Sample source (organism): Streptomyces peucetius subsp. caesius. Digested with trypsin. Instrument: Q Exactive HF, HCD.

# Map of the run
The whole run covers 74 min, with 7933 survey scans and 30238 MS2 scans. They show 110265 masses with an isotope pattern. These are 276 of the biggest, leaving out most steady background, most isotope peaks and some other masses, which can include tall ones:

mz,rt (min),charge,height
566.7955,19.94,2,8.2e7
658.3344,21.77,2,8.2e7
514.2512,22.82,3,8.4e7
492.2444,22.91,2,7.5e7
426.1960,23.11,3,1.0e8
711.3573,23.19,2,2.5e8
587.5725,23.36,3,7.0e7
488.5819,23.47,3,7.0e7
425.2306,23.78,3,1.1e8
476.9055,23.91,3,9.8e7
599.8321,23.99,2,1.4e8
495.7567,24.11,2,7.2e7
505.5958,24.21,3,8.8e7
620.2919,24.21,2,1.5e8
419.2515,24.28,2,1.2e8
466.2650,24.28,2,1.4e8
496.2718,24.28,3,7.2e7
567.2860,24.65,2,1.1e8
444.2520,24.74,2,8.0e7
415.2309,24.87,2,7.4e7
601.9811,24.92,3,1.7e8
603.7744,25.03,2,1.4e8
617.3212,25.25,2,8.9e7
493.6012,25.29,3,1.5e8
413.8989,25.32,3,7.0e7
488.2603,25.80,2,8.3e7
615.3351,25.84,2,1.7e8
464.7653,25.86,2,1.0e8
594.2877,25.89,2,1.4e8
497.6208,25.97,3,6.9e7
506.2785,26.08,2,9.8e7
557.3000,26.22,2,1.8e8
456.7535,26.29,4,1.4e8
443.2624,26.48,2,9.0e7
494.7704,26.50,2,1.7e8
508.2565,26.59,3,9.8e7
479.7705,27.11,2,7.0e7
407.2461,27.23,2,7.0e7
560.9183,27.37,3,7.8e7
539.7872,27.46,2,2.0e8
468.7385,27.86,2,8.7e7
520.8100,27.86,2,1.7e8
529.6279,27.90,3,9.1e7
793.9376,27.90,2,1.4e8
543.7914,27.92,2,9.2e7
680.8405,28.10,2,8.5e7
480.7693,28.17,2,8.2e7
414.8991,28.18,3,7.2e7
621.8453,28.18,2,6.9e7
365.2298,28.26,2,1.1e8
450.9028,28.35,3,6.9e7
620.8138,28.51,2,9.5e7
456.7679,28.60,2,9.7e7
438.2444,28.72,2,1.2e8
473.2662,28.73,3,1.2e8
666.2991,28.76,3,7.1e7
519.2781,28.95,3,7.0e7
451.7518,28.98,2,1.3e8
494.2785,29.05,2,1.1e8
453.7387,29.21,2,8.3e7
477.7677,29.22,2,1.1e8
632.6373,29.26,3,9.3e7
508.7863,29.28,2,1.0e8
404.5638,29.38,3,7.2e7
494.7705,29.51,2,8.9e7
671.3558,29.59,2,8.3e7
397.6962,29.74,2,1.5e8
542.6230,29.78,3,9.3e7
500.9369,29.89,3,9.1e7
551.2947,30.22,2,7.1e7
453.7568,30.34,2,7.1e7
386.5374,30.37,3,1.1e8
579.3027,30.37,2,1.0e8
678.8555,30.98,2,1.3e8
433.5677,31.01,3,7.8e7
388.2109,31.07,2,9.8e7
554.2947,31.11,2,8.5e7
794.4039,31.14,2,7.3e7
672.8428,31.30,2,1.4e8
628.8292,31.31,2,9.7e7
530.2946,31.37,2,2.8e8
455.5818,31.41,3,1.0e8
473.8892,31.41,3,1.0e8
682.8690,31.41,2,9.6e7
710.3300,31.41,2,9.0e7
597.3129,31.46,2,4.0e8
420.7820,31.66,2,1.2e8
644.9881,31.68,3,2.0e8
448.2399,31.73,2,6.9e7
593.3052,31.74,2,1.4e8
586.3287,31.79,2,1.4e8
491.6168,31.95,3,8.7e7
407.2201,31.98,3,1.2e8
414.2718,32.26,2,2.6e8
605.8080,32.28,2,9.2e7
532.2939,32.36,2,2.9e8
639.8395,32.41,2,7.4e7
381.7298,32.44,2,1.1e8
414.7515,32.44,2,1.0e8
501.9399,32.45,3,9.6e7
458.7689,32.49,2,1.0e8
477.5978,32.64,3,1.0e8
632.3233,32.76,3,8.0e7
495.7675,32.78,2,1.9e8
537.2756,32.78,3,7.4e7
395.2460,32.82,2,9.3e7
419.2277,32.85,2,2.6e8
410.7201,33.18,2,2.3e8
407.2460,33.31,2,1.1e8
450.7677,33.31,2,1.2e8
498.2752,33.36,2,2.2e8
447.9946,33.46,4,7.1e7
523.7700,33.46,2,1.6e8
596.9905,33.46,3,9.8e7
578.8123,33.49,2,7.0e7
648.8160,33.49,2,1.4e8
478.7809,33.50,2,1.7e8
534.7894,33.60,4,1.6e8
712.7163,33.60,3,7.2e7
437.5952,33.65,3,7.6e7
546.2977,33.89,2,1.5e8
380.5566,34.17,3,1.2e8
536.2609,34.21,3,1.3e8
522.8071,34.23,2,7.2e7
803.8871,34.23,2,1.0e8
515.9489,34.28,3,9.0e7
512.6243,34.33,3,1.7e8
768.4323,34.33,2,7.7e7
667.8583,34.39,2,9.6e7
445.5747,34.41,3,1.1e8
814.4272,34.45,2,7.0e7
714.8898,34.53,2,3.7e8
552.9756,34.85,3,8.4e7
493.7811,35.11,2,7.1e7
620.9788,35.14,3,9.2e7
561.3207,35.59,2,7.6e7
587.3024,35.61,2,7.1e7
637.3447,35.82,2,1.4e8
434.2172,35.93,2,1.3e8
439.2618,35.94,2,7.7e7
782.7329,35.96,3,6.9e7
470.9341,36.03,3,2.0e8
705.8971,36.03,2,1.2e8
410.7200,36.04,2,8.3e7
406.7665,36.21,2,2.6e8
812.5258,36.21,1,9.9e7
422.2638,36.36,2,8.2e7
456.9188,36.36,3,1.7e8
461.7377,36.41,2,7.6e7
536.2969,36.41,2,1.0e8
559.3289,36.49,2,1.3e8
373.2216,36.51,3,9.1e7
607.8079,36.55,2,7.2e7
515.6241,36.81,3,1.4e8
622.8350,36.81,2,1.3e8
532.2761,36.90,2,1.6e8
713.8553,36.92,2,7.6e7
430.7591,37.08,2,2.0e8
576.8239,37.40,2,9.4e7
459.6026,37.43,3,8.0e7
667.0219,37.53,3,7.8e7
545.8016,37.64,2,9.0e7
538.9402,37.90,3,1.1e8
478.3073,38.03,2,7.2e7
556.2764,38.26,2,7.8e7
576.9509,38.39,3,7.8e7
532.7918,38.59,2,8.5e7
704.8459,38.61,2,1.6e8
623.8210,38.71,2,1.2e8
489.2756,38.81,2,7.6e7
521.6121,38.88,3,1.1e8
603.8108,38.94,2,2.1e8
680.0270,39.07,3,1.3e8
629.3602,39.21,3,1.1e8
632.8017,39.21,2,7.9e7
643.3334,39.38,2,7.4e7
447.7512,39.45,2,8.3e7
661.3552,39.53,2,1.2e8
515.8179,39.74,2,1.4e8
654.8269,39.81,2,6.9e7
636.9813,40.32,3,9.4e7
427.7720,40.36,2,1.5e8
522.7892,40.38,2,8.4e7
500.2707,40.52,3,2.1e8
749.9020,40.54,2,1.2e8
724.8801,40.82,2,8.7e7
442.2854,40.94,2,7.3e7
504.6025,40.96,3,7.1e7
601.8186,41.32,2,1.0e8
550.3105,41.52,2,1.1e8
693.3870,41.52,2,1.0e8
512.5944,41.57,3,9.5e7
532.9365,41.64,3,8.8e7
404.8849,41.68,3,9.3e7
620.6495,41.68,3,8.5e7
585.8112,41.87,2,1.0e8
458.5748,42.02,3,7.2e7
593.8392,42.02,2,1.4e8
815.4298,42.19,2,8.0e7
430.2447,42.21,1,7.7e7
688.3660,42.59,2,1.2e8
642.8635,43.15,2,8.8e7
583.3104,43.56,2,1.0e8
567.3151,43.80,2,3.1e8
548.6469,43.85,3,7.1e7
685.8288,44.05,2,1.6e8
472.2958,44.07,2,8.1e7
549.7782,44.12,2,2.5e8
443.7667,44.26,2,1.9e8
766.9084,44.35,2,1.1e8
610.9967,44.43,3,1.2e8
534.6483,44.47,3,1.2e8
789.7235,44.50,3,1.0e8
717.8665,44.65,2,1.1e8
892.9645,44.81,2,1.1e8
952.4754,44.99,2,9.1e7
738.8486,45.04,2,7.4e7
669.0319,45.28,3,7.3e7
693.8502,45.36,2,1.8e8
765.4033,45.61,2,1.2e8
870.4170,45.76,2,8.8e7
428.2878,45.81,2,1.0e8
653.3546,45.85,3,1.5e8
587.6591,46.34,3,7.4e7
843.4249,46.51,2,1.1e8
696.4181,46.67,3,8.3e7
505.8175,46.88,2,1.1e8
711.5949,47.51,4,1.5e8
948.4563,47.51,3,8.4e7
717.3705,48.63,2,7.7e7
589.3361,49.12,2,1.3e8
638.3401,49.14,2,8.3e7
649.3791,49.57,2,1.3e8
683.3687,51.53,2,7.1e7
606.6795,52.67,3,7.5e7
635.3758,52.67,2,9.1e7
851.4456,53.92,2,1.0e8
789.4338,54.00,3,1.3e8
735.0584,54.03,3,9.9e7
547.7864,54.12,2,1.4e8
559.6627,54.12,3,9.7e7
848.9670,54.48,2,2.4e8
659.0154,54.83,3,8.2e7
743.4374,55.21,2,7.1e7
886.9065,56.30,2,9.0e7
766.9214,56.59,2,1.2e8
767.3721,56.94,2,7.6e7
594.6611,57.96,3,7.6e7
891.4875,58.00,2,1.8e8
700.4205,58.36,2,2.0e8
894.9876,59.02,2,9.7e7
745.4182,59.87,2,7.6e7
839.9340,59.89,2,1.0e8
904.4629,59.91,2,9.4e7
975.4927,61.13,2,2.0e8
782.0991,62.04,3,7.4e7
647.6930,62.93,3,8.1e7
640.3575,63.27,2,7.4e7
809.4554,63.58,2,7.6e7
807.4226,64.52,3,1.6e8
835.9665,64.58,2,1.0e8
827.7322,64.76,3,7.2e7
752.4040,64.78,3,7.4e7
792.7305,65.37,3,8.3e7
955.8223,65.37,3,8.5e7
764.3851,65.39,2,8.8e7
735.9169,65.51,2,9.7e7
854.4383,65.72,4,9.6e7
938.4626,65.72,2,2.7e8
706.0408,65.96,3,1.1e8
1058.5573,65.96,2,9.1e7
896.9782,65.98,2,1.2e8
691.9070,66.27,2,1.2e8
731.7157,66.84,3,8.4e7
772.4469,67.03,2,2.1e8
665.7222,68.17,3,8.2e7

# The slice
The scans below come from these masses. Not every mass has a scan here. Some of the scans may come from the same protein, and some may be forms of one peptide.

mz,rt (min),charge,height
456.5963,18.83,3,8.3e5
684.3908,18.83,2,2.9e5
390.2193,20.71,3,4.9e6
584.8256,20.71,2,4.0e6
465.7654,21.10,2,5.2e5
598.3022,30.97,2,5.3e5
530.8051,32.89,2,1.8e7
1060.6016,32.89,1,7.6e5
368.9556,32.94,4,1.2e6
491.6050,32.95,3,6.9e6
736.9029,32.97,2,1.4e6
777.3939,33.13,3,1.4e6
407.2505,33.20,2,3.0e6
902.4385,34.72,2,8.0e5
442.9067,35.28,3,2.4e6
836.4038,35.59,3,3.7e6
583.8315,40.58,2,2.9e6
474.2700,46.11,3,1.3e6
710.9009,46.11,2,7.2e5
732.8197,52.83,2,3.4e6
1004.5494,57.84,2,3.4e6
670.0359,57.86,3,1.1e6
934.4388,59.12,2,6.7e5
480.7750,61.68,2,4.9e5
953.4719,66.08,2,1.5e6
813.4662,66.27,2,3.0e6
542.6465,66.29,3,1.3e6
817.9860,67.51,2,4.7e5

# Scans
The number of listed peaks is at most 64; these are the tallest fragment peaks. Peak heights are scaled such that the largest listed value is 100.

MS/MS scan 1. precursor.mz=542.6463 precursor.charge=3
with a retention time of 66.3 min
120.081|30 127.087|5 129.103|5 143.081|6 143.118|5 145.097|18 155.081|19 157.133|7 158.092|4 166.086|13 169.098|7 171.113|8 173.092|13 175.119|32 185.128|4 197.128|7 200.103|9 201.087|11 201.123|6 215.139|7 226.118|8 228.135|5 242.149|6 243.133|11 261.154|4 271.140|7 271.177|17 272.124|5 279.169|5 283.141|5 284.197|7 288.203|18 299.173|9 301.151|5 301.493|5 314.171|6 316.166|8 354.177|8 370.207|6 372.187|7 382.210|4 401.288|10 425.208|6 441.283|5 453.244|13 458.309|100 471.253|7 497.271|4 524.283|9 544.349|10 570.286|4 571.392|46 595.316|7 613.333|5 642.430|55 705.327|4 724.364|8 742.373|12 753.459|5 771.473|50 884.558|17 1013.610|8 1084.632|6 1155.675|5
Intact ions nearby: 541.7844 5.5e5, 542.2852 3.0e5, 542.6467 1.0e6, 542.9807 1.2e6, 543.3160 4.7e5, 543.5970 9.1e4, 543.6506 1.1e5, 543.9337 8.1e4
Fragment assignments: 175.119 = y1 | 288.203 = y2 | 401.288 = y3 | 458.309 = y4 | 571.392 = y5 | 642.430 = y6 | 771.473 = y7 | 884.558 = y8 | 1084.632 = y10 | 1155.675 = y11 | 173.092 = b2 | 301.151 = b4 | 372.187 = b5 | 471.253 = b6 | 613.333 = b8 | 742.373 = b9 | 158.092 = y1-NH3 | 271.177 = y2-NH3 | 441.283 = y4-NH3 | 753.459 = y7-H2O | 155.081 = b2-H2O | 226.118 = b3-H2O | 283.141 = b4-H2O | 354.177 = b5-H2O | 453.244 = b6-H2O | 524.283 = b7-H2O | 595.316 = b8-H2O | 724.364 = b9-H2O | 145.097 = a2 | 143.081 = int AA | 143.118 = int AV-CO | 157.133 = int AL-CO | 171.113 = int AV | 185.128 = int AL | 200.103 = int AGA | 201.087 = int AE | 215.139 = int EL-CO | 228.135 = int GAV | 242.149 = int AVA | 243.133 = int EL | 272.124 = int AAE | 284.197 = int LGL | 299.173 = int AGAV | 314.171 = int AEL
What it could be:
* ATAGAVAAELEALGLIR | 99%
Protein: ROK family protein (OGH68_04140, A0ABY6I177)

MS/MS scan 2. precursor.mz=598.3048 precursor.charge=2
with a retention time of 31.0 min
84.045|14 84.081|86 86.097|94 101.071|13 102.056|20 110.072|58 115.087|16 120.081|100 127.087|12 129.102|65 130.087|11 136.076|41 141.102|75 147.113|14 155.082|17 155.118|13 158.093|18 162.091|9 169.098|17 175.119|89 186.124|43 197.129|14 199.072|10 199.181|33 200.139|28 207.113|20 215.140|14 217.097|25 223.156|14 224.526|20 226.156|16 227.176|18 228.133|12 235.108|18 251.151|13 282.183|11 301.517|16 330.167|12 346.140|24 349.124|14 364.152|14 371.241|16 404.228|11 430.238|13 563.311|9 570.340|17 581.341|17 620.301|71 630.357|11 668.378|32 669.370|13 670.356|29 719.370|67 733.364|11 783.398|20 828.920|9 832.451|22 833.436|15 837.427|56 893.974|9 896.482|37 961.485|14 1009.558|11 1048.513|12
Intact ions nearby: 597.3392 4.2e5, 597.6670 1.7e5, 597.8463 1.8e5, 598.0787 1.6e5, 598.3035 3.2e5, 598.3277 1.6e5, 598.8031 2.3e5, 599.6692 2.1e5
Fragment assignments: 175.119 = y1 | 404.228 = y3 | 620.301 = y5 | 719.370 = y6 | 832.451 = y7 | 961.485 = y8 | 1048.513 = y9 | 235.108 = b2 | 364.152 = b3 | 158.093 = y1-NH3 | 217.097 = b2-H2O | 346.140 = b3-H2O | 207.113 = a2 | 330.167 = int SEL | 84.045 = imm(E-H2O) | 86.097 = imm(L/I) | 101.071 = imm(Q) | 102.056 = imm(E) | 120.081 = imm(F)
What it could be:
* FSELVSEQTR | 99%

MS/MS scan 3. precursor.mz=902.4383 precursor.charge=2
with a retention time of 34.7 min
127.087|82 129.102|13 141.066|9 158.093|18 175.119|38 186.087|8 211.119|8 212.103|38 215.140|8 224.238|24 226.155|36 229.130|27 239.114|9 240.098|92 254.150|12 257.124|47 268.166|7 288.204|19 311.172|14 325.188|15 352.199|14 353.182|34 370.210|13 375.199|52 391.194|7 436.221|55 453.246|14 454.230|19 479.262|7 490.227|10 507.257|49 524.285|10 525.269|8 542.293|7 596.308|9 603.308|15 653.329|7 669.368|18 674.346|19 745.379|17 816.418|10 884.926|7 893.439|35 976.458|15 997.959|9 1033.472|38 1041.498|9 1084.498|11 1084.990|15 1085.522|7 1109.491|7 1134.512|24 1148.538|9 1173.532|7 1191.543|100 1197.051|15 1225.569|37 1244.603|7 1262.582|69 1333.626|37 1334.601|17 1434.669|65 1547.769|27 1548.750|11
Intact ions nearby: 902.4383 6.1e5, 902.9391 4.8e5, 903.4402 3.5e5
Fragment assignments: none made
What it could be: no peptide assigned

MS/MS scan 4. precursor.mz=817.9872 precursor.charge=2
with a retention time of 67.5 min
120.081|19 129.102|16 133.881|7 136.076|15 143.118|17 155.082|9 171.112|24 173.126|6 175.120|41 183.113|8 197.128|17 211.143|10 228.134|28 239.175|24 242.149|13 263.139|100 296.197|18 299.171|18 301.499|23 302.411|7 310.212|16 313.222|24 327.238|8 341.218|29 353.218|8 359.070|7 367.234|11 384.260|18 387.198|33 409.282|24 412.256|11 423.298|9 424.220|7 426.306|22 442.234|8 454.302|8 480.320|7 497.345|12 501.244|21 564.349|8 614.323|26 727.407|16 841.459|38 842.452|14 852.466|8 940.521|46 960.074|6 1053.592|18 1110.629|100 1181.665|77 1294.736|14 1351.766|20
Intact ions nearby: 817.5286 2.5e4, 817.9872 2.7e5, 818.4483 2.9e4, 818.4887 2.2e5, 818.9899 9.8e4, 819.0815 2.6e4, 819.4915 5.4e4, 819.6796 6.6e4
Fragment assignments: 175.120 = y1 | 387.198 = y3 | 501.244 = y4 | 614.323 = y5 | 727.407 = y6 | 841.459 = y7 | 940.521 = y8 | 1053.592 = y9 | 1110.629 = y10 | 1181.665 = y11 | 1294.736 = y12 | 1351.766 = y13 | 171.112 = b2 | 341.218 = b4 | 454.302 = b5 | 564.349 = b7-H2O | 143.118 = a2 | 313.222 = a4 | 426.306 = a5 | 228.134 = int NI | 242.149 = int GLA | 299.171 = int GLAG
What it could be:
* LGLGLAGLVNILNPDR | 99%
Protein: ROK family protein (OGH68_04140, A0ABY6I177)

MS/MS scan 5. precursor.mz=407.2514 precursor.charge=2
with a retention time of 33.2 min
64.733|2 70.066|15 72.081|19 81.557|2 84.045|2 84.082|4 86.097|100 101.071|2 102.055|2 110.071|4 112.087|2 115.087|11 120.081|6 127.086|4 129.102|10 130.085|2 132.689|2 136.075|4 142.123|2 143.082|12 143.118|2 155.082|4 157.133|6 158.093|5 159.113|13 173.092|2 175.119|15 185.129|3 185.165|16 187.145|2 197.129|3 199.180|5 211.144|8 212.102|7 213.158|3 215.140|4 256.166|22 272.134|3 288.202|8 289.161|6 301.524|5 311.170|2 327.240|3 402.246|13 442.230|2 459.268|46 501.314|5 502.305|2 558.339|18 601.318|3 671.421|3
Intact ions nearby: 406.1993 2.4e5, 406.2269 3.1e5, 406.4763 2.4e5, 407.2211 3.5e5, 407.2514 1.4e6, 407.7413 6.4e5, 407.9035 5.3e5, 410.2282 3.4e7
Fragment assignments: 175.119 = y1 | 289.161 = y3 | 402.246 = y4 | 459.268 = y5 | 558.339 = y6 | 671.421 = y7 | 143.082 = b2 | 256.166 = b3 | 158.093 = y1-NH3 | 272.134 = y3-NH3 | 115.087 = a2 | 157.133 = int AL-CO | 185.129 = int AL | 72.081 = imm(V) | 86.097 = imm(L/I) | 112.087 = imm(R-NH3)
What it could be:
* AALVGLGGR | 99%
Protein: ROK family protein (OGH68_04140, A0ABY6I177)

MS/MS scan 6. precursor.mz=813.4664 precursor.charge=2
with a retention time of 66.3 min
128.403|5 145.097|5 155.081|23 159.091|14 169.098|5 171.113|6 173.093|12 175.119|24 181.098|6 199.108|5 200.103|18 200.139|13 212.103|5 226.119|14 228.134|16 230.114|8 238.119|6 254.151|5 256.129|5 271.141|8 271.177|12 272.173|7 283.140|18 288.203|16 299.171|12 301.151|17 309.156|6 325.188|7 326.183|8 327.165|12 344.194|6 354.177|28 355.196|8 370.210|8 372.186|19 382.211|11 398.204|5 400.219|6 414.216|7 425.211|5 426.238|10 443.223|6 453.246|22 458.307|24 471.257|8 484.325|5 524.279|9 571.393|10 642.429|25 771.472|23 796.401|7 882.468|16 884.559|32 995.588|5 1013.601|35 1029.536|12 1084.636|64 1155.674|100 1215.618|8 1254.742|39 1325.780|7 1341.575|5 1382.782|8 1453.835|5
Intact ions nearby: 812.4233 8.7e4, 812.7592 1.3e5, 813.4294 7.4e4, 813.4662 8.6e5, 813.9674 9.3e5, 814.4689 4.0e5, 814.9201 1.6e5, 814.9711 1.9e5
The same neutral mass as scan 1, at another charge and at about the same time. Shared peaks include that scan's y2, y4, y5, y6, y7, y8, y10 and y11.
Fragment assignments: 175.119 = y1 | 288.203 = y2 | 458.307 = y4 | 571.393 = y5 | 642.429 = y6 | 771.472 = y7 | 884.559 = y8 | 1013.601 = y9 | 1084.636 = y10 | 1155.674 = y11 | 1254.742 = y12 | 1325.780 = y13 | 1453.835 = y15 | 173.093 = b2 | 301.151 = b4 | 372.186 = b5 | 471.257 = b6 | 271.177 = y2-NH3 | 995.588 = y9-H2O | 155.081 = b2-H2O | 226.119 = b3-H2O | 283.140 = b4-H2O | 354.177 = b5-H2O | 453.246 = b6-H2O | 524.279 = b7-H2O | 145.097 = a2 | 344.194 = a5 | 171.113 = int AV | 200.103 = int AGA | 212.103 = int TAG-H2O | 228.134 = int GAV | 230.114 = int TAG | 299.171 = int AGAV
What it could be:
* ATAGAVAAELEALGLIR | 99%
Protein: ROK family protein (OGH68_04140, A0ABY6I177)

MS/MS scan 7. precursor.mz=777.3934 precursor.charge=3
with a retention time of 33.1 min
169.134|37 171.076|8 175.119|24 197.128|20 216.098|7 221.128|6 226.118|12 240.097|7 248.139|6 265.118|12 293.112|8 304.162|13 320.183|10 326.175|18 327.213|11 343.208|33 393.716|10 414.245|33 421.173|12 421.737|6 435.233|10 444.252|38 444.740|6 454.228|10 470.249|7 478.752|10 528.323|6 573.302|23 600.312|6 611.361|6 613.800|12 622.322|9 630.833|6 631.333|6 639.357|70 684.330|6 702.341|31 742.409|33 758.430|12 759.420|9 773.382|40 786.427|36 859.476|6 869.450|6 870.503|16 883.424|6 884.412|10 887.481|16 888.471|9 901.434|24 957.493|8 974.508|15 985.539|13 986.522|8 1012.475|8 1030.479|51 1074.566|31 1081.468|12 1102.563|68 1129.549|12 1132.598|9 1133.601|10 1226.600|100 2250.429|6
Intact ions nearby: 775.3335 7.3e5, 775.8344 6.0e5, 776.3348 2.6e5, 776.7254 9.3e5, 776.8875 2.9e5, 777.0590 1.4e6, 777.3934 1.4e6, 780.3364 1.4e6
Fragment assignments: 175.119 = y1 | 343.208 = y3 | 444.252 = y4 | 573.302 = y5 | 702.341 = y6 | 773.382 = y7 | 901.434 = y8 | 1030.479 = y9 | 1129.549 = y10 | 1226.600 = y11 | 613.800 = y11++ | 327.213 = b3 | 414.245 = b4 | 639.357 = b6 | 320.183 = b6++ | 786.427 = b7 | 393.716 = b7++ | 887.481 = b8 | 974.508 = b9 | 1102.563 = b10 | 600.312 = b11++ | 684.330 = y6-H2O | 883.424 = y8-H2O | 884.412 = y8-NH3 | 1012.475 = y9-H2O | 435.233 = b8-H2O++ | 478.752 = b9-H2O++ | 611.361 = a6 | 758.430 = a7 | 859.476 = a8 | 1074.566 = a10 | 169.134 = int PV-CO | 197.128 = int PV | 216.098 = int SQ | 226.118 = int PQ | 454.228 = int QPVE
What it could be:
* RAVSPQFTSQPVEQAEETPAR picked at isotope +2 | 99%

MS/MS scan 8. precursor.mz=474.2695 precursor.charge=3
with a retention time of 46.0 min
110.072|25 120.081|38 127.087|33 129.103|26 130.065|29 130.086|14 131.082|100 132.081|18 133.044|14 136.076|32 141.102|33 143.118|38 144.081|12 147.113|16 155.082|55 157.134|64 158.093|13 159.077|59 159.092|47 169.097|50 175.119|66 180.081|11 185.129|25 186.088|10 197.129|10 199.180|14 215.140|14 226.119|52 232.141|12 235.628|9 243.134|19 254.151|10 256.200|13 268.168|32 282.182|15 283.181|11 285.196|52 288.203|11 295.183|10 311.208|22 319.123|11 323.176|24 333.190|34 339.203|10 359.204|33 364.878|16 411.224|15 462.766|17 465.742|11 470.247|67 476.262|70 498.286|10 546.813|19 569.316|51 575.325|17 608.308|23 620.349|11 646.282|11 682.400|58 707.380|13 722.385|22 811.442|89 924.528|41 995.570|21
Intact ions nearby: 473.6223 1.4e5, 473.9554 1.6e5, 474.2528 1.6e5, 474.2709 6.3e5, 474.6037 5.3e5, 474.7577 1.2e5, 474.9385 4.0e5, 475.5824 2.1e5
Fragment assignments: 175.119 = y1 | 232.141 = y2 | 333.190 = y3 | 470.247 = y4 | 235.628 = y4++ | 569.316 = y5 | 682.400 = y6 | 811.442 = y7 | 924.528 = y8 | 462.766 = y8++ | 995.570 = y9 | 498.286 = y9++ | 546.813 = y10++ | 575.325 = y11++ | 159.077 = b2 | 158.093 = y1-NH3 | 254.151 = b3-H2O | 131.082 = a2 | 226.119 = int GPA | 268.168 = int LGP | 282.182 = int PAL | 339.203 = int ALGP | 411.224 = int PALE | 110.072 = imm(H)
What it could be:
* SALGPALELVHTGR | 99%
Protein: ROK family protein (OGH68_04140, A0ABY6I177)

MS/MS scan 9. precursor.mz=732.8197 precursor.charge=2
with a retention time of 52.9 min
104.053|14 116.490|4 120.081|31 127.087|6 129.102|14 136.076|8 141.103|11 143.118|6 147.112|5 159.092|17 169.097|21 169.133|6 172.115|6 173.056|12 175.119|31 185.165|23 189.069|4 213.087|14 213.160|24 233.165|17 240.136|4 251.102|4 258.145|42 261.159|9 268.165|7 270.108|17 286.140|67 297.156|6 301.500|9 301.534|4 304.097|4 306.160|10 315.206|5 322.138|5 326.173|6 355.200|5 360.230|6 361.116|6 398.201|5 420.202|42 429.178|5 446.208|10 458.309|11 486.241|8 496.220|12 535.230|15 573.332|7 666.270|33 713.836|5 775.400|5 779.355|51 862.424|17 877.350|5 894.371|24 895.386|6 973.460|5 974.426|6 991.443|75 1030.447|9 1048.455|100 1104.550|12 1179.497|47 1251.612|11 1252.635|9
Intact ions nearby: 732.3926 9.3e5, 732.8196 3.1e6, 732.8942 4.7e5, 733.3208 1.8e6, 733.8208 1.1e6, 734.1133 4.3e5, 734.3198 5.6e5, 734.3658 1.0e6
Fragment assignments: 175.119 = y1 | 306.160 = y2 | 420.202 = y3 | 535.230 = y4 | 666.270 = y5 | 779.355 = y6 | 991.443 = y8 | 496.220 = y8++ | 1048.455 = y9 | 1179.497 = y10 | 173.056 = b2 | 286.140 = b3 | 877.350 = y7-NH3 | 1030.447 = y9-H2O | 258.145 = a3 | 189.069 = int MG | 213.087 = int PD | 270.108 = int GPD | 326.173 = int PDL | 361.116 = int MDN | 104.053 = imm(M)
What it could be:
* DGIMGPDLMDNMR | 99%
Protein: Thioredoxin reductase (trxB, A0ABY6I8M1)

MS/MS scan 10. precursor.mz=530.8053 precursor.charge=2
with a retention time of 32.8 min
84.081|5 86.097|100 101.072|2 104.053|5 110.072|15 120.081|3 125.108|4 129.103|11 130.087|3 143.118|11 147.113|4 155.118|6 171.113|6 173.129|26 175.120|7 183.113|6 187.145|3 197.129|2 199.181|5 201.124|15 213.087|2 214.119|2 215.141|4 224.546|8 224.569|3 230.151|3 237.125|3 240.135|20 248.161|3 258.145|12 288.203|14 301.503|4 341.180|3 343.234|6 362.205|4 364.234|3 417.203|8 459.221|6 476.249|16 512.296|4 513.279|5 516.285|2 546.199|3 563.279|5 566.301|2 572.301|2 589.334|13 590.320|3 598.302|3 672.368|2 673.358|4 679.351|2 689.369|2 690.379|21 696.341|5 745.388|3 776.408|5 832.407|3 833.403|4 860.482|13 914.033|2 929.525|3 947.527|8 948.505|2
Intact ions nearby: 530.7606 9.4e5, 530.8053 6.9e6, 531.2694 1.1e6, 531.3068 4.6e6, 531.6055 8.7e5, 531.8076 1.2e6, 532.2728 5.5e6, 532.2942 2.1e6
Fragment assignments: 147.113 = y1 | 248.161 = y2 | 362.205 = y3 | 476.249 = y4 | 589.334 = y5 | 690.379 = y6 | 860.482 = y8 | 947.527 = y9 | 201.124 = b2 | 258.145 = b3 | 129.103 = y1-H2O | 130.087 = y1-NH3 | 459.221 = y4-NH3 | 572.301 = y5-NH3 | 672.368 = y6-H2O | 673.358 = y6-NH3 | 183.113 = b2-H2O | 240.135 = b3-H2O | 173.129 = a2 | 230.151 = a3 | 143.118 = int GL-CO | 171.113 = int GL | 187.145 = int LT-CO | 197.129 = int LT-H2O | 215.141 = int LT | 84.081 = imm(K-NH3) | 86.097 = imm(L/I)
What it could be:
* LSGLTLNNTK | 99%
Protein: Thioredoxin reductase (trxB, A0ABY6I8M1)

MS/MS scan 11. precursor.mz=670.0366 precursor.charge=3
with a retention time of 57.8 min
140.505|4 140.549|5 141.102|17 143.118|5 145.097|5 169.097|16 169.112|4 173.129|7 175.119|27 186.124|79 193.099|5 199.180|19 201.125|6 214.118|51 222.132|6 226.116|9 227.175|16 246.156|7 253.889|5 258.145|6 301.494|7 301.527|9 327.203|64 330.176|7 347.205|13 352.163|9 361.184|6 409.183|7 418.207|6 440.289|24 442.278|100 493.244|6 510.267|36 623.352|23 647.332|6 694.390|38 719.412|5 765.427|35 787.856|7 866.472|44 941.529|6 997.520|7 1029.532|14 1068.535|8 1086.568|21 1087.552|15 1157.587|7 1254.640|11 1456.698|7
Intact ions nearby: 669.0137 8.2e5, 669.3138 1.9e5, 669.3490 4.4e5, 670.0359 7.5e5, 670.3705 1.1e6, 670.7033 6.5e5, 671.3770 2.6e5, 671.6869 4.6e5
Fragment assignments: 175.119 = y1 | 246.156 = y2 | 347.205 = y3 | 510.267 = y4 | 623.352 = y5 | 694.390 = y6 | 765.427 = y7 | 866.472 = y8 | 1029.532 = y9 | 1086.568 = y10 | 1157.587 = y11 | 1254.640 = y12 | 214.118 = b2 | 327.203 = b3 | 440.289 = b4 | 330.176 = y3-NH3 | 493.244 = y4-NH3 | 1068.535 = y10-H2O | 647.332 = y13-H2O++ | 186.124 = a2 | 141.102 = int PA-CO | 169.097 = int PA | 199.180 = int II-CO | 227.175 = int II | 258.145 = int IGS
What it could be:
* NVIIIGSGPAGYTAALYTAR | 99%
Protein: Thioredoxin reductase (trxB, A0ABY6I8M1)

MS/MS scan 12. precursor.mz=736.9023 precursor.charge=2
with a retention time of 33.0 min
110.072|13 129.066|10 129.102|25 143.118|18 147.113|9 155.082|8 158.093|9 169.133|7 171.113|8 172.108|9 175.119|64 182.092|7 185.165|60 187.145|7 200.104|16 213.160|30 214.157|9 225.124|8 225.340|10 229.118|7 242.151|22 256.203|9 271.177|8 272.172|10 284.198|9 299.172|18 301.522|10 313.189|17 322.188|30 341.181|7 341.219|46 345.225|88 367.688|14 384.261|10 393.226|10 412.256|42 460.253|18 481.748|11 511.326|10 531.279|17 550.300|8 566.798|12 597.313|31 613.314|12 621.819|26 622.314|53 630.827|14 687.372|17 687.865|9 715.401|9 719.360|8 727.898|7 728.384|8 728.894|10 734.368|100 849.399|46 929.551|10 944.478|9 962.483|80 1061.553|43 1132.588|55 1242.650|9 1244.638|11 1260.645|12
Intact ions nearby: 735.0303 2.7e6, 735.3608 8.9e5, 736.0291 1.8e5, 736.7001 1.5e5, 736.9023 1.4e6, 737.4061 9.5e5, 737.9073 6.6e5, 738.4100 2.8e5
Fragment assignments: 175.119 = y1 | 345.225 = y3 | 460.253 = y4 | 597.313 = y5 | 734.368 = y6 | 367.688 = y6++ | 849.399 = y7 | 962.483 = y8 | 481.748 = y8++ | 1061.553 = y9 | 531.279 = y9++ | 1132.588 = y10 | 566.798 = y10++ | 1260.645 = y11 | 630.827 = y11++ | 687.372 = y12++ | 213.160 = b2 | 341.219 = b3 | 412.256 = b4 | 511.326 = b5 | 158.093 = y1-NH3 | 271.177 = y2-NH3 | 944.478 = y8-H2O | 621.819 = y11-H2O++ | 622.314 = y11-NH3++ | 185.165 = a2 | 384.261 = a4 | 727.898 = precursor-H2O++ | 728.384 = precursor-NH3++ | 143.118 = int AV-CO | 171.113 = int AV | 172.108 = int QA-CO | 200.104 = int QA | 214.157 = int LQ-CO | 229.118 = int LD | 242.151 = int LQ | 284.198 = int AVL | 299.172 = int QAV | 313.189 = int LQA | 110.072 = imm(H)
What it could be:
* VLQAVLDHHDGLR | 99%

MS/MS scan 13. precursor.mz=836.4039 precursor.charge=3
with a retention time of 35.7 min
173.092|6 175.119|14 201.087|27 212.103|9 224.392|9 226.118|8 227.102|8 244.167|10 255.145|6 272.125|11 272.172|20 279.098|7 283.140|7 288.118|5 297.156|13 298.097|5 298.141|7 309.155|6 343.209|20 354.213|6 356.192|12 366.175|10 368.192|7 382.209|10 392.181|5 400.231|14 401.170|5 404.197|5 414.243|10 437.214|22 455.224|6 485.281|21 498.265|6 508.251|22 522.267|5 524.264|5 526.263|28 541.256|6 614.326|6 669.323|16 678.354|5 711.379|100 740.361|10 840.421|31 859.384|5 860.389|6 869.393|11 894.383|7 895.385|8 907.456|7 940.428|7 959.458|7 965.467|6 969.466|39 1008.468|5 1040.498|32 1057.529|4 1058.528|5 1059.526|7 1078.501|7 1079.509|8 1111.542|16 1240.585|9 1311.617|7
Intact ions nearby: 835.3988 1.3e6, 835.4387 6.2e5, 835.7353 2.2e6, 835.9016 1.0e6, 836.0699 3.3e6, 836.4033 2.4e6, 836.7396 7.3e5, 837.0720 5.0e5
Fragment assignments: 175.119 = y1 | 272.172 = y2 | 343.209 = y3 | 414.243 = y4 | 485.281 = y5 | 614.326 = y6 | 711.379 = y7 | 356.192 = y7++ | 840.421 = y8 | 969.466 = y9 | 1040.498 = y10 | 1111.542 = y11 | 1240.585 = y12 | 1311.617 = y13 | 455.224 = b6 | 526.263 = b7 | 907.456 = b12 | 255.145 = y2-NH3 | 869.393 = y18-NH3++ | 212.103 = b3-H2O | 309.155 = b4-H2O | 437.214 = b6-H2O | 508.251 = b7-H2O | 498.265 = a7 | 173.092 = int AE-CO | 201.087 = int AE | 226.118 = int PAG | 227.102 = int EP | 272.125 = int AEA | 283.140 = int PAGG | 288.118 = int SAE | 297.156 = int APAG | 298.141 = int PEA | 382.209 = int PAGGV
What it could be:
* ASAPAGAPAGGVSAEAEAAEEPEAAAPR picked at isotope +2 | 99%

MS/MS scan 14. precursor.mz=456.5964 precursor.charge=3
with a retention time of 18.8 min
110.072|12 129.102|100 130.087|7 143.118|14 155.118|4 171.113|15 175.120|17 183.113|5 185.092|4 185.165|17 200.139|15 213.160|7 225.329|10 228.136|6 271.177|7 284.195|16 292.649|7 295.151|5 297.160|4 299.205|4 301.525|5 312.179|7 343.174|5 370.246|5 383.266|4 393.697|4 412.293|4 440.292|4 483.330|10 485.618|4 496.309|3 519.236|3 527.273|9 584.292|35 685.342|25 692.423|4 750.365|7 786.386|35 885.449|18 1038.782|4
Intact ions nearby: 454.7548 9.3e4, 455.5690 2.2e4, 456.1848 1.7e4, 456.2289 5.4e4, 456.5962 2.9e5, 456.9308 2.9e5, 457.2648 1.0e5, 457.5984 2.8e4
Fragment assignments: 175.120 = y1 | 312.179 = y2 | 527.273 = y4 | 584.292 = y5 | 292.649 = y5++ | 685.342 = y6 | 343.174 = y6++ | 786.386 = y7 | 393.697 = y7++ | 885.449 = y8 | 200.139 = b2 | 271.177 = b3 | 370.246 = b4 | 483.330 = b5 | 295.151 = y2-NH3 | 183.113 = b2-NH3 | 143.118 = int AV-CO | 171.113 = int AV | 185.165 = int VI-CO | 213.160 = int VI | 284.195 = int AVI | 383.266 = int AVIV | 412.293 = int KAVI | 110.072 = imm(H)
What it could be:
* AKAVIVTTGSQHR | 99%
Protein: Thioredoxin reductase (trxB, A0ABY6I8M1)

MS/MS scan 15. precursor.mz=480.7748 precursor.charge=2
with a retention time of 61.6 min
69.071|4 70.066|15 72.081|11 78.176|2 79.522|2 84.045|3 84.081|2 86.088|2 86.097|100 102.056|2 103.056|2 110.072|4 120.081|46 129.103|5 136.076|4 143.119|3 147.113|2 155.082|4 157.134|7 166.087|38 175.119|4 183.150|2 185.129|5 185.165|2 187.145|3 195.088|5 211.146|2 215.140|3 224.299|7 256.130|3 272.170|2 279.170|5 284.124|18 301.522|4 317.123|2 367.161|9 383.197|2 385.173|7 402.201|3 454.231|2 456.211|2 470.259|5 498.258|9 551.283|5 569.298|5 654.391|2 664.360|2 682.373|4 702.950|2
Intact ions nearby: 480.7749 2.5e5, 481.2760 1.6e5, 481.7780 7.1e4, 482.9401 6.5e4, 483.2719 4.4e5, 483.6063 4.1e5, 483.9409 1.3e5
Fragment assignments: none made
What it could be: not identified

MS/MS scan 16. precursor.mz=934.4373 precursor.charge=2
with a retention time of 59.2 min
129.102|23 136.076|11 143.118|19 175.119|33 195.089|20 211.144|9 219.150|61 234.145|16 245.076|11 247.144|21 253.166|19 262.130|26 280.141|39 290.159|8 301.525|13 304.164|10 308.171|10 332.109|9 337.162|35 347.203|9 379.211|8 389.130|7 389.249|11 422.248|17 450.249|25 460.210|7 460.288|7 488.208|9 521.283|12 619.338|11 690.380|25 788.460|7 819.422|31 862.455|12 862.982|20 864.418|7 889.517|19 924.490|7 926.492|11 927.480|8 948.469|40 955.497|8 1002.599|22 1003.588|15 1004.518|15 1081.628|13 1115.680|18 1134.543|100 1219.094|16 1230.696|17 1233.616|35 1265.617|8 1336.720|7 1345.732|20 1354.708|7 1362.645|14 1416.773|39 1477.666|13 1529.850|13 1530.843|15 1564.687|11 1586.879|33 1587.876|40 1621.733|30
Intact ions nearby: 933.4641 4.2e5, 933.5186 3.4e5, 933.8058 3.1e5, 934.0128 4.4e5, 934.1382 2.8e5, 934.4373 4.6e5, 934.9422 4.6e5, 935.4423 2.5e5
Fragment assignments: 175.119 = y1 | 389.249 = y3 | 619.338 = y5 | 690.380 = y6 | 819.422 = y7 | 948.469 = y8 | 1134.543 = y9 | 1233.616 = y10 | 1362.645 = y11 | 1477.666 = y12 | 1564.687 = y13 | 1621.733 = y14 | 247.144 = b2 | 304.164 = b3 | 488.208 = b5-H2O | 219.150 = a2 | 332.109 = int SDE | 389.130 = int GSDE
What it could be:
* FVGSDEVWEEATETLR | 99%
Apparently also in the isolation window: AAHGLADDLLTNTLLTAR/2 at m/z 933.51, with 280.141 = b3 | 337.162 = b4 | 347.203 = y3 | 450.249 = b5 | 460.288 = y4 | 521.283 = b6 | 788.460 = y7 | 864.418 = b9 | 1002.599 = y9 | 1115.680 = y10 | 1345.732 = y12 | 1416.773 = y13 | 1529.850 = y14 | 1586.879 = y15

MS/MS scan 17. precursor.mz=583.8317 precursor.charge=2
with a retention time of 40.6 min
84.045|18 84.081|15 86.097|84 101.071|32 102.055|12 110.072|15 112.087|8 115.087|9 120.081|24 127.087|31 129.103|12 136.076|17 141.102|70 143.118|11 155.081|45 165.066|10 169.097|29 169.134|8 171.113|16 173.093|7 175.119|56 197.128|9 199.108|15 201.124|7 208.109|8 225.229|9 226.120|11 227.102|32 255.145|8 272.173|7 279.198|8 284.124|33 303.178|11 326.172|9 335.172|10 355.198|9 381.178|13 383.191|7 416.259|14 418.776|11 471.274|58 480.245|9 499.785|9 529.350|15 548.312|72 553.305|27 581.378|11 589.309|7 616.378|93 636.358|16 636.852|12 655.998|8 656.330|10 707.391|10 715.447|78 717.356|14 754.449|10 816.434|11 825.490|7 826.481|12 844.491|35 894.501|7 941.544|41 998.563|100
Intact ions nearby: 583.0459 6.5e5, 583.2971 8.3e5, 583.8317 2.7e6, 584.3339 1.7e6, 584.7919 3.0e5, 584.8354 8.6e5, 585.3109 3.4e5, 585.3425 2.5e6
Fragment assignments: 175.119 = y1 | 303.178 = y2 | 416.259 = y3 | 529.350 = y4 | 616.378 = y5 | 715.447 = y6 | 844.491 = y7 | 941.544 = y8 | 471.274 = y8++ | 998.563 = y9 | 499.785 = y9++ | 548.312 = y10++ | 169.097 = b2 | 226.120 = b3 | 826.481 = y7-H2O | 208.109 = b3-H2O | 141.102 = a2 | 127.087 = int PG-CO | 155.081 = int PG | 199.108 = int PE-CO | 201.124 = int SL | 227.102 = int PE | 284.124 = int GPE | 326.172 = int PEV | 381.178 = int PGPE | 383.191 = int GPEV | 480.245 = int PGPEV | 84.045 = imm(E-H2O) | 86.097 = imm(L/I) | 101.071 = imm(Q) | 102.055 = imm(E) | 112.087 = imm(R-NH3)
What it could be:
* APGPEVSLLQR | 99%
Protein: ROK family protein (OGH68_04140, A0ABY6I177)

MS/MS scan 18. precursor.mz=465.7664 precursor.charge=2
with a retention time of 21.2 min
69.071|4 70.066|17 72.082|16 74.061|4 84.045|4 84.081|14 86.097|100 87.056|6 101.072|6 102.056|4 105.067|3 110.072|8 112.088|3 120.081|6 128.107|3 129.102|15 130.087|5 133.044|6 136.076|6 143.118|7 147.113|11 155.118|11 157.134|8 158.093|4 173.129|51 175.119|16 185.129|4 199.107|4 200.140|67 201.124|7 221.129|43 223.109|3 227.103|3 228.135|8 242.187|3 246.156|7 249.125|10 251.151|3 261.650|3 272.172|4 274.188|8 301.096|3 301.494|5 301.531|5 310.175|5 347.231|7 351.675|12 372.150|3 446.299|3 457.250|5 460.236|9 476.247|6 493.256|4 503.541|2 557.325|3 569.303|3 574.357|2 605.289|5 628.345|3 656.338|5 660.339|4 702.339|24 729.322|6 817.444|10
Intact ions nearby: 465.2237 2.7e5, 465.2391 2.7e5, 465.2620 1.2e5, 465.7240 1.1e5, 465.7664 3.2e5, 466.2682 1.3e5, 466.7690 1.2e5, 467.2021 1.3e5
Fragment assignments: none made
What it could be: none found

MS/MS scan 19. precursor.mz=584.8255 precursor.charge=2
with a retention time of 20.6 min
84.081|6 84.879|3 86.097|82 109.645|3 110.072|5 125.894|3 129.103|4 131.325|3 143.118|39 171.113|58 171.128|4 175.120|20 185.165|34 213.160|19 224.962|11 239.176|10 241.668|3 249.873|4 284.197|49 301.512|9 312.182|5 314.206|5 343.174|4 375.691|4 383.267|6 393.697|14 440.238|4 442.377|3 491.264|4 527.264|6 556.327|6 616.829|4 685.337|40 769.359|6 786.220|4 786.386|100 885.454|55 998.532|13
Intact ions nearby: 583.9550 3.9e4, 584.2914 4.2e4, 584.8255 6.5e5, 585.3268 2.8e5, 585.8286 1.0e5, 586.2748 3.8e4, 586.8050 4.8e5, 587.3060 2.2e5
Against scan 14, the neutral mass is about 199.13 Da lighter. The peaks in common include that scan's y1, y2, y4, y6, y6++, y7, y7++ and y8. Shifted by that mass: scan 14's b4 to 171.113 (b2 here), b5 to 284.197 (b3 here).
Fragment assignments: 175.120 = y1 | 312.182 = y2 | 440.238 = y3 | 527.264 = y4 | 685.337 = y6 | 343.174 = y6++ | 786.386 = y7 | 393.697 = y7++ | 885.454 = y8 | 998.532 = y9 | 171.113 = b2 | 284.197 = b3 | 383.267 = b4 | 769.359 = y7-NH3 | 491.264 = y9-NH3++ | 143.118 = a2 | 185.165 = int VI-CO | 213.160 = int VI | 314.206 = int IVT | 86.097 = imm(L/I) | 110.072 = imm(H)
What it could be:
* AVIVTTGSQHR | 99%
Protein: Thioredoxin reductase (trxB, A0ABY6I8M1)

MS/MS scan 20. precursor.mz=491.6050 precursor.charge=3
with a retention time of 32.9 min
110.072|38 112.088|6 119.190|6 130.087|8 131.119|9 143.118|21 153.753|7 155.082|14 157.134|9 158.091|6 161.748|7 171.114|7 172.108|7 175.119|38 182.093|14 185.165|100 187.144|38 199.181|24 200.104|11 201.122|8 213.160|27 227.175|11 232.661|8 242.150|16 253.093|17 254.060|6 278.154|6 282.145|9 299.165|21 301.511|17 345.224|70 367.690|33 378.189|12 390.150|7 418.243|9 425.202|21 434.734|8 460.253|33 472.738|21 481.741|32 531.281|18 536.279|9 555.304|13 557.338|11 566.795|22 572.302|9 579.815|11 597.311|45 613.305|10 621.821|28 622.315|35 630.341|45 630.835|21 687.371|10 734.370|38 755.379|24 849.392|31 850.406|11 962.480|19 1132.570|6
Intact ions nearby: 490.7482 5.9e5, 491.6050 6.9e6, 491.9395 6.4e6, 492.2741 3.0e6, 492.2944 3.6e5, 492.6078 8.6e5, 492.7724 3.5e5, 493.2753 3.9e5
The same neutral mass as scan 12, in a different charge state and at about the same time. The peaks in common include scan 12's y7, y8, y8++, y9++, y10, y10++, y11++ and y12++.
Fragment assignments: 175.119 = y1 | 345.224 = y3 | 460.253 = y4 | 597.311 = y5 | 734.370 = y6 | 367.690 = y6++ | 849.392 = y7 | 425.202 = y7++ | 962.480 = y8 | 481.741 = y8++ | 531.281 = y9++ | 1132.570 = y10 | 566.795 = y10++ | 630.835 = y11++ | 687.371 = y12++ | 213.160 = b2 | 158.091 = y1-NH3 | 472.738 = y8-H2O++ | 621.821 = y11-H2O++ | 622.315 = y11-NH3++ | 185.165 = a2 | 143.118 = int AV-CO | 171.114 = int AV | 172.108 = int QA-CO | 200.104 = int QA | 242.150 = int LQ | 253.093 = int DH | 390.150 = int DHH | 110.072 = imm(H) | 112.088 = imm(R-NH3)
What it could be:
* VLQAVLDHHDGLR | 99%

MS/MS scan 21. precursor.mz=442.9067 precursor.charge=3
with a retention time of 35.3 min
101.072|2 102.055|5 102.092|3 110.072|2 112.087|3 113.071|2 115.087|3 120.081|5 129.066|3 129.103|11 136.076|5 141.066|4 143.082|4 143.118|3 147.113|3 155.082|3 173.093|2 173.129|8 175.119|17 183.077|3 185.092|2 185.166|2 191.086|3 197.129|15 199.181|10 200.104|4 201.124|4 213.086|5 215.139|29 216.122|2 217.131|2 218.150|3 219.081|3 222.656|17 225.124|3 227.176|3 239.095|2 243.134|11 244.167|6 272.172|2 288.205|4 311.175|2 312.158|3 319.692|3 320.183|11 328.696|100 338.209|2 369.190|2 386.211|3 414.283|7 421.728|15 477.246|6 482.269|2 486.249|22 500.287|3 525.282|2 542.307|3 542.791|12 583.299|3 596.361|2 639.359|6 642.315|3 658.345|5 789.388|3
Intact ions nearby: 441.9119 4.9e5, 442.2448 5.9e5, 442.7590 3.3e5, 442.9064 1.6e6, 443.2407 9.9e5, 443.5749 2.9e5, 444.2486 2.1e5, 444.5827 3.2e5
Fragment assignments: 175.119 = y1 | 288.205 = y2 | 222.656 = y3++ | 328.696 = y5++ | 386.211 = y6++ | 421.728 = y7++ | 486.249 = y8++ | 542.791 = y9++ | 243.134 = b2 | 542.307 = y4-NH3 | 639.359 = y5-NH3 | 319.692 = y5-H2O++ | 320.183 = y5-NH3++ | 477.246 = y8-H2O++ | 225.124 = b2-H2O | 338.209 = b3-H2O | 102.055 = a1 | 215.139 = a2 | 185.092 = int DP-CO | 199.181 = int LL-CO | 213.086 = int DP | 227.176 = int LL | 369.190 = int PDR | 482.269 = int PDRL | 112.087 = imm(R-NH3)
What it could be:
* ELLEADPDRLR | 99%
Protein: ROK family protein (OGH68_04140, A0ABY6I177)

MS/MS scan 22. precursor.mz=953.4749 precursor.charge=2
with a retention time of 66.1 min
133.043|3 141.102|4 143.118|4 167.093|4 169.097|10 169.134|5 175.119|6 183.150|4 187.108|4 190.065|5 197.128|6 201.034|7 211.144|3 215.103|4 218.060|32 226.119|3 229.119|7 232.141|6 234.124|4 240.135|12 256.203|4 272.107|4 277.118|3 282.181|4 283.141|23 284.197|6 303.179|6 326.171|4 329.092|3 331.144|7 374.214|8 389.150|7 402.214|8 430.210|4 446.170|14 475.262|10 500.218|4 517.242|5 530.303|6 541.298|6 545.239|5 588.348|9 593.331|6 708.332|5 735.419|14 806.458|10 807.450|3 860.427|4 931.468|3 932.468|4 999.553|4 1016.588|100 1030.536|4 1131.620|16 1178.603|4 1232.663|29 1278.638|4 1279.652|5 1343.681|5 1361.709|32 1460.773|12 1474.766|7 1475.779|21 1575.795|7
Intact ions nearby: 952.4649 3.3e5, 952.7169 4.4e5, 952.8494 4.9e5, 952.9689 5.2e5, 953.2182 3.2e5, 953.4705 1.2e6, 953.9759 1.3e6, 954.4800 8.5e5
Fragment assignments: 175.119 = y1 | 232.141 = y2 | 303.179 = y3 | 374.214 = y4 | 475.262 = y5 | 588.348 = y6 | 735.419 = y7 | 806.458 = y8 | 1016.588 = y10 | 1131.620 = y11 | 1232.663 = y12 | 1361.709 = y13 | 1460.773 = y14 | 1575.795 = y15 | 218.060 = b2 | 331.144 = b3 | 446.170 = b4 | 545.239 = b5 | 999.553 = y10-NH3 | 190.065 = a2 | 517.242 = a5 | 183.150 = int PL-CO | 187.108 = int DV-CO | 211.144 = int PL | 215.103 = int DV | 229.119 = int LD | 282.181 = int PLA | 326.171 = int DPL | 389.150 = int C[+57.0215]LD | 133.043 = imm(C(cam))
What it could be:
* GC[+57.0215]LDVETDPLAFLTAAGR | 99%
Protein: ROK family protein (OGH68_04140, A0ABY6I177)

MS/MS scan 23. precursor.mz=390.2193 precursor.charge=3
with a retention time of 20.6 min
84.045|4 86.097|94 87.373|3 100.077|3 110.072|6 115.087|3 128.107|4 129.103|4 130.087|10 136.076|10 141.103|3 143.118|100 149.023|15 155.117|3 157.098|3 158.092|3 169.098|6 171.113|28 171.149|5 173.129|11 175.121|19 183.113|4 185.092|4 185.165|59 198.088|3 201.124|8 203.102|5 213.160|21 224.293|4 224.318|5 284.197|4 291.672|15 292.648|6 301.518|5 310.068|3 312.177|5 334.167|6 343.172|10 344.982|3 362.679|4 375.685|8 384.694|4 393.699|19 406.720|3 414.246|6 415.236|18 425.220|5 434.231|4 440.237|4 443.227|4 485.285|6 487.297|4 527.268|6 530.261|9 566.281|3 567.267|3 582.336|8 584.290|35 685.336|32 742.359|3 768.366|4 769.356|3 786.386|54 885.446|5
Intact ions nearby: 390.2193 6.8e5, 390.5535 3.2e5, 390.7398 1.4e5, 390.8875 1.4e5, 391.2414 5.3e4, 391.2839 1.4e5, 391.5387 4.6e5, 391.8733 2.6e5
The same neutral mass as scan 19, at another charge and at about the same time. The peaks in common include scan 19's y2, y3, y4, y6, y6++, y7, y7++ and y8.
Fragment assignments: 175.121 = y1 | 312.177 = y2 | 440.237 = y3 | 527.268 = y4 | 584.290 = y5 | 292.648 = y5++ | 685.336 = y6 | 343.172 = y6++ | 786.386 = y7 | 393.699 = y7++ | 885.446 = y8 | 443.227 = y8++ | 171.113 = b2 | 284.197 = b3 | 158.092 = y1-NH3 | 566.281 = y5-H2O | 567.267 = y5-NH3 | 334.167 = y6-H2O++ | 768.366 = y7-H2O | 769.356 = y7-NH3 | 384.694 = y7-H2O++ | 434.231 = y8-H2O++ | 143.118 = a2 | 173.129 = int VT-CO | 183.113 = int VT-H2O | 185.092 = int TT-H2O | 185.165 = int VI-CO | 201.124 = int VT | 203.102 = int TT | 213.160 = int VI | 84.045 = imm(Q-NH3) | 86.097 = imm(L/I) | 110.072 = imm(H)
What it could be:
* AVIVTTGSQHR | 99%
Protein: Thioredoxin reductase (trxB, A0ABY6I8M1)

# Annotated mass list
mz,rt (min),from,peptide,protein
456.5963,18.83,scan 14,AKAVIVTTGSQHR,trxB
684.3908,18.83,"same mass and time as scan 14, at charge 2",AKAVIVTTGSQHR,trxB
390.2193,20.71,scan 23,AVIVTTGSQHR,trxB
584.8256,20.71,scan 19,AVIVTTGSQHR,trxB
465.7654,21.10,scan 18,unknown,-
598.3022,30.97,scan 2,FSELVSEQTR,-
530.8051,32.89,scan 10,LSGLTLNNTK,trxB
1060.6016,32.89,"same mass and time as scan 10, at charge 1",LSGLTLNNTK,trxB
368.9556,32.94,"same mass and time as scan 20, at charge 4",VLQAVLDHHDGLR,-
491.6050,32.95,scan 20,VLQAVLDHHDGLR,-
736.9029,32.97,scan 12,VLQAVLDHHDGLR,-
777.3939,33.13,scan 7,RAVSPQFTSQPVEQAEETPAR picked at isotope +2,-
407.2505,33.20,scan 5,AALVGLGGR,ROK family protein (A0ABY6I177)
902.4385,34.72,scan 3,unknown,-
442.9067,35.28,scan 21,ELLEADPDRLR,ROK family protein (A0ABY6I177)
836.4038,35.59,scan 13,ASAPAGAPAGGVSAEAEAAEEPEAAAPR picked at isotope +2,-
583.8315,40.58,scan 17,APGPEVSLLQR,ROK family protein (A0ABY6I177)
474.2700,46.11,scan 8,SALGPALELVHTGR,ROK family protein (A0ABY6I177)
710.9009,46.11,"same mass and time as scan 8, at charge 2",SALGPALELVHTGR,ROK family protein (A0ABY6I177)
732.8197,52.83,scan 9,DGIMGPDLMDNMR,trxB
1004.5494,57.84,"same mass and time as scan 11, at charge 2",NVIIIGSGPAGYTAALYTAR,trxB
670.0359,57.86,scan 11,NVIIIGSGPAGYTAALYTAR,trxB
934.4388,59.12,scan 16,FVGSDEVWEEATETLR,-
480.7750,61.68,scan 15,unknown,-
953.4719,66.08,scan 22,GC[+57.0215]LDVETDPLAFLTAAGR,ROK family protein (A0ABY6I177)
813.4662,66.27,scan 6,ATAGAVAAELEALGLIR,ROK family protein (A0ABY6I177)
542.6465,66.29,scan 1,ATAGAVAAELEALGLIR,ROK family protein (A0ABY6I177)
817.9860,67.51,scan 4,LGLGLAGLVNILNPDR,ROK family protein (A0ABY6I177)

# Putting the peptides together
- Scans 1, 4, 5, 6, 8, 17, 21 and 22: 7 peptides of ROK family protein (OGH68_04140, A0ABY6I177). These scans cover residues 17-30, 46-62, 102-110, 270-298, 323-338 and 347-357 of its 404 residues.
- Scans 9, 10, 11, 14, 19 and 23: 5 peptides of Thioredoxin reductase (trxB, A0ABY6I8M1). These scans cover residues 6-25, 57-69, 106-118 and 214-223 of its 324 residues.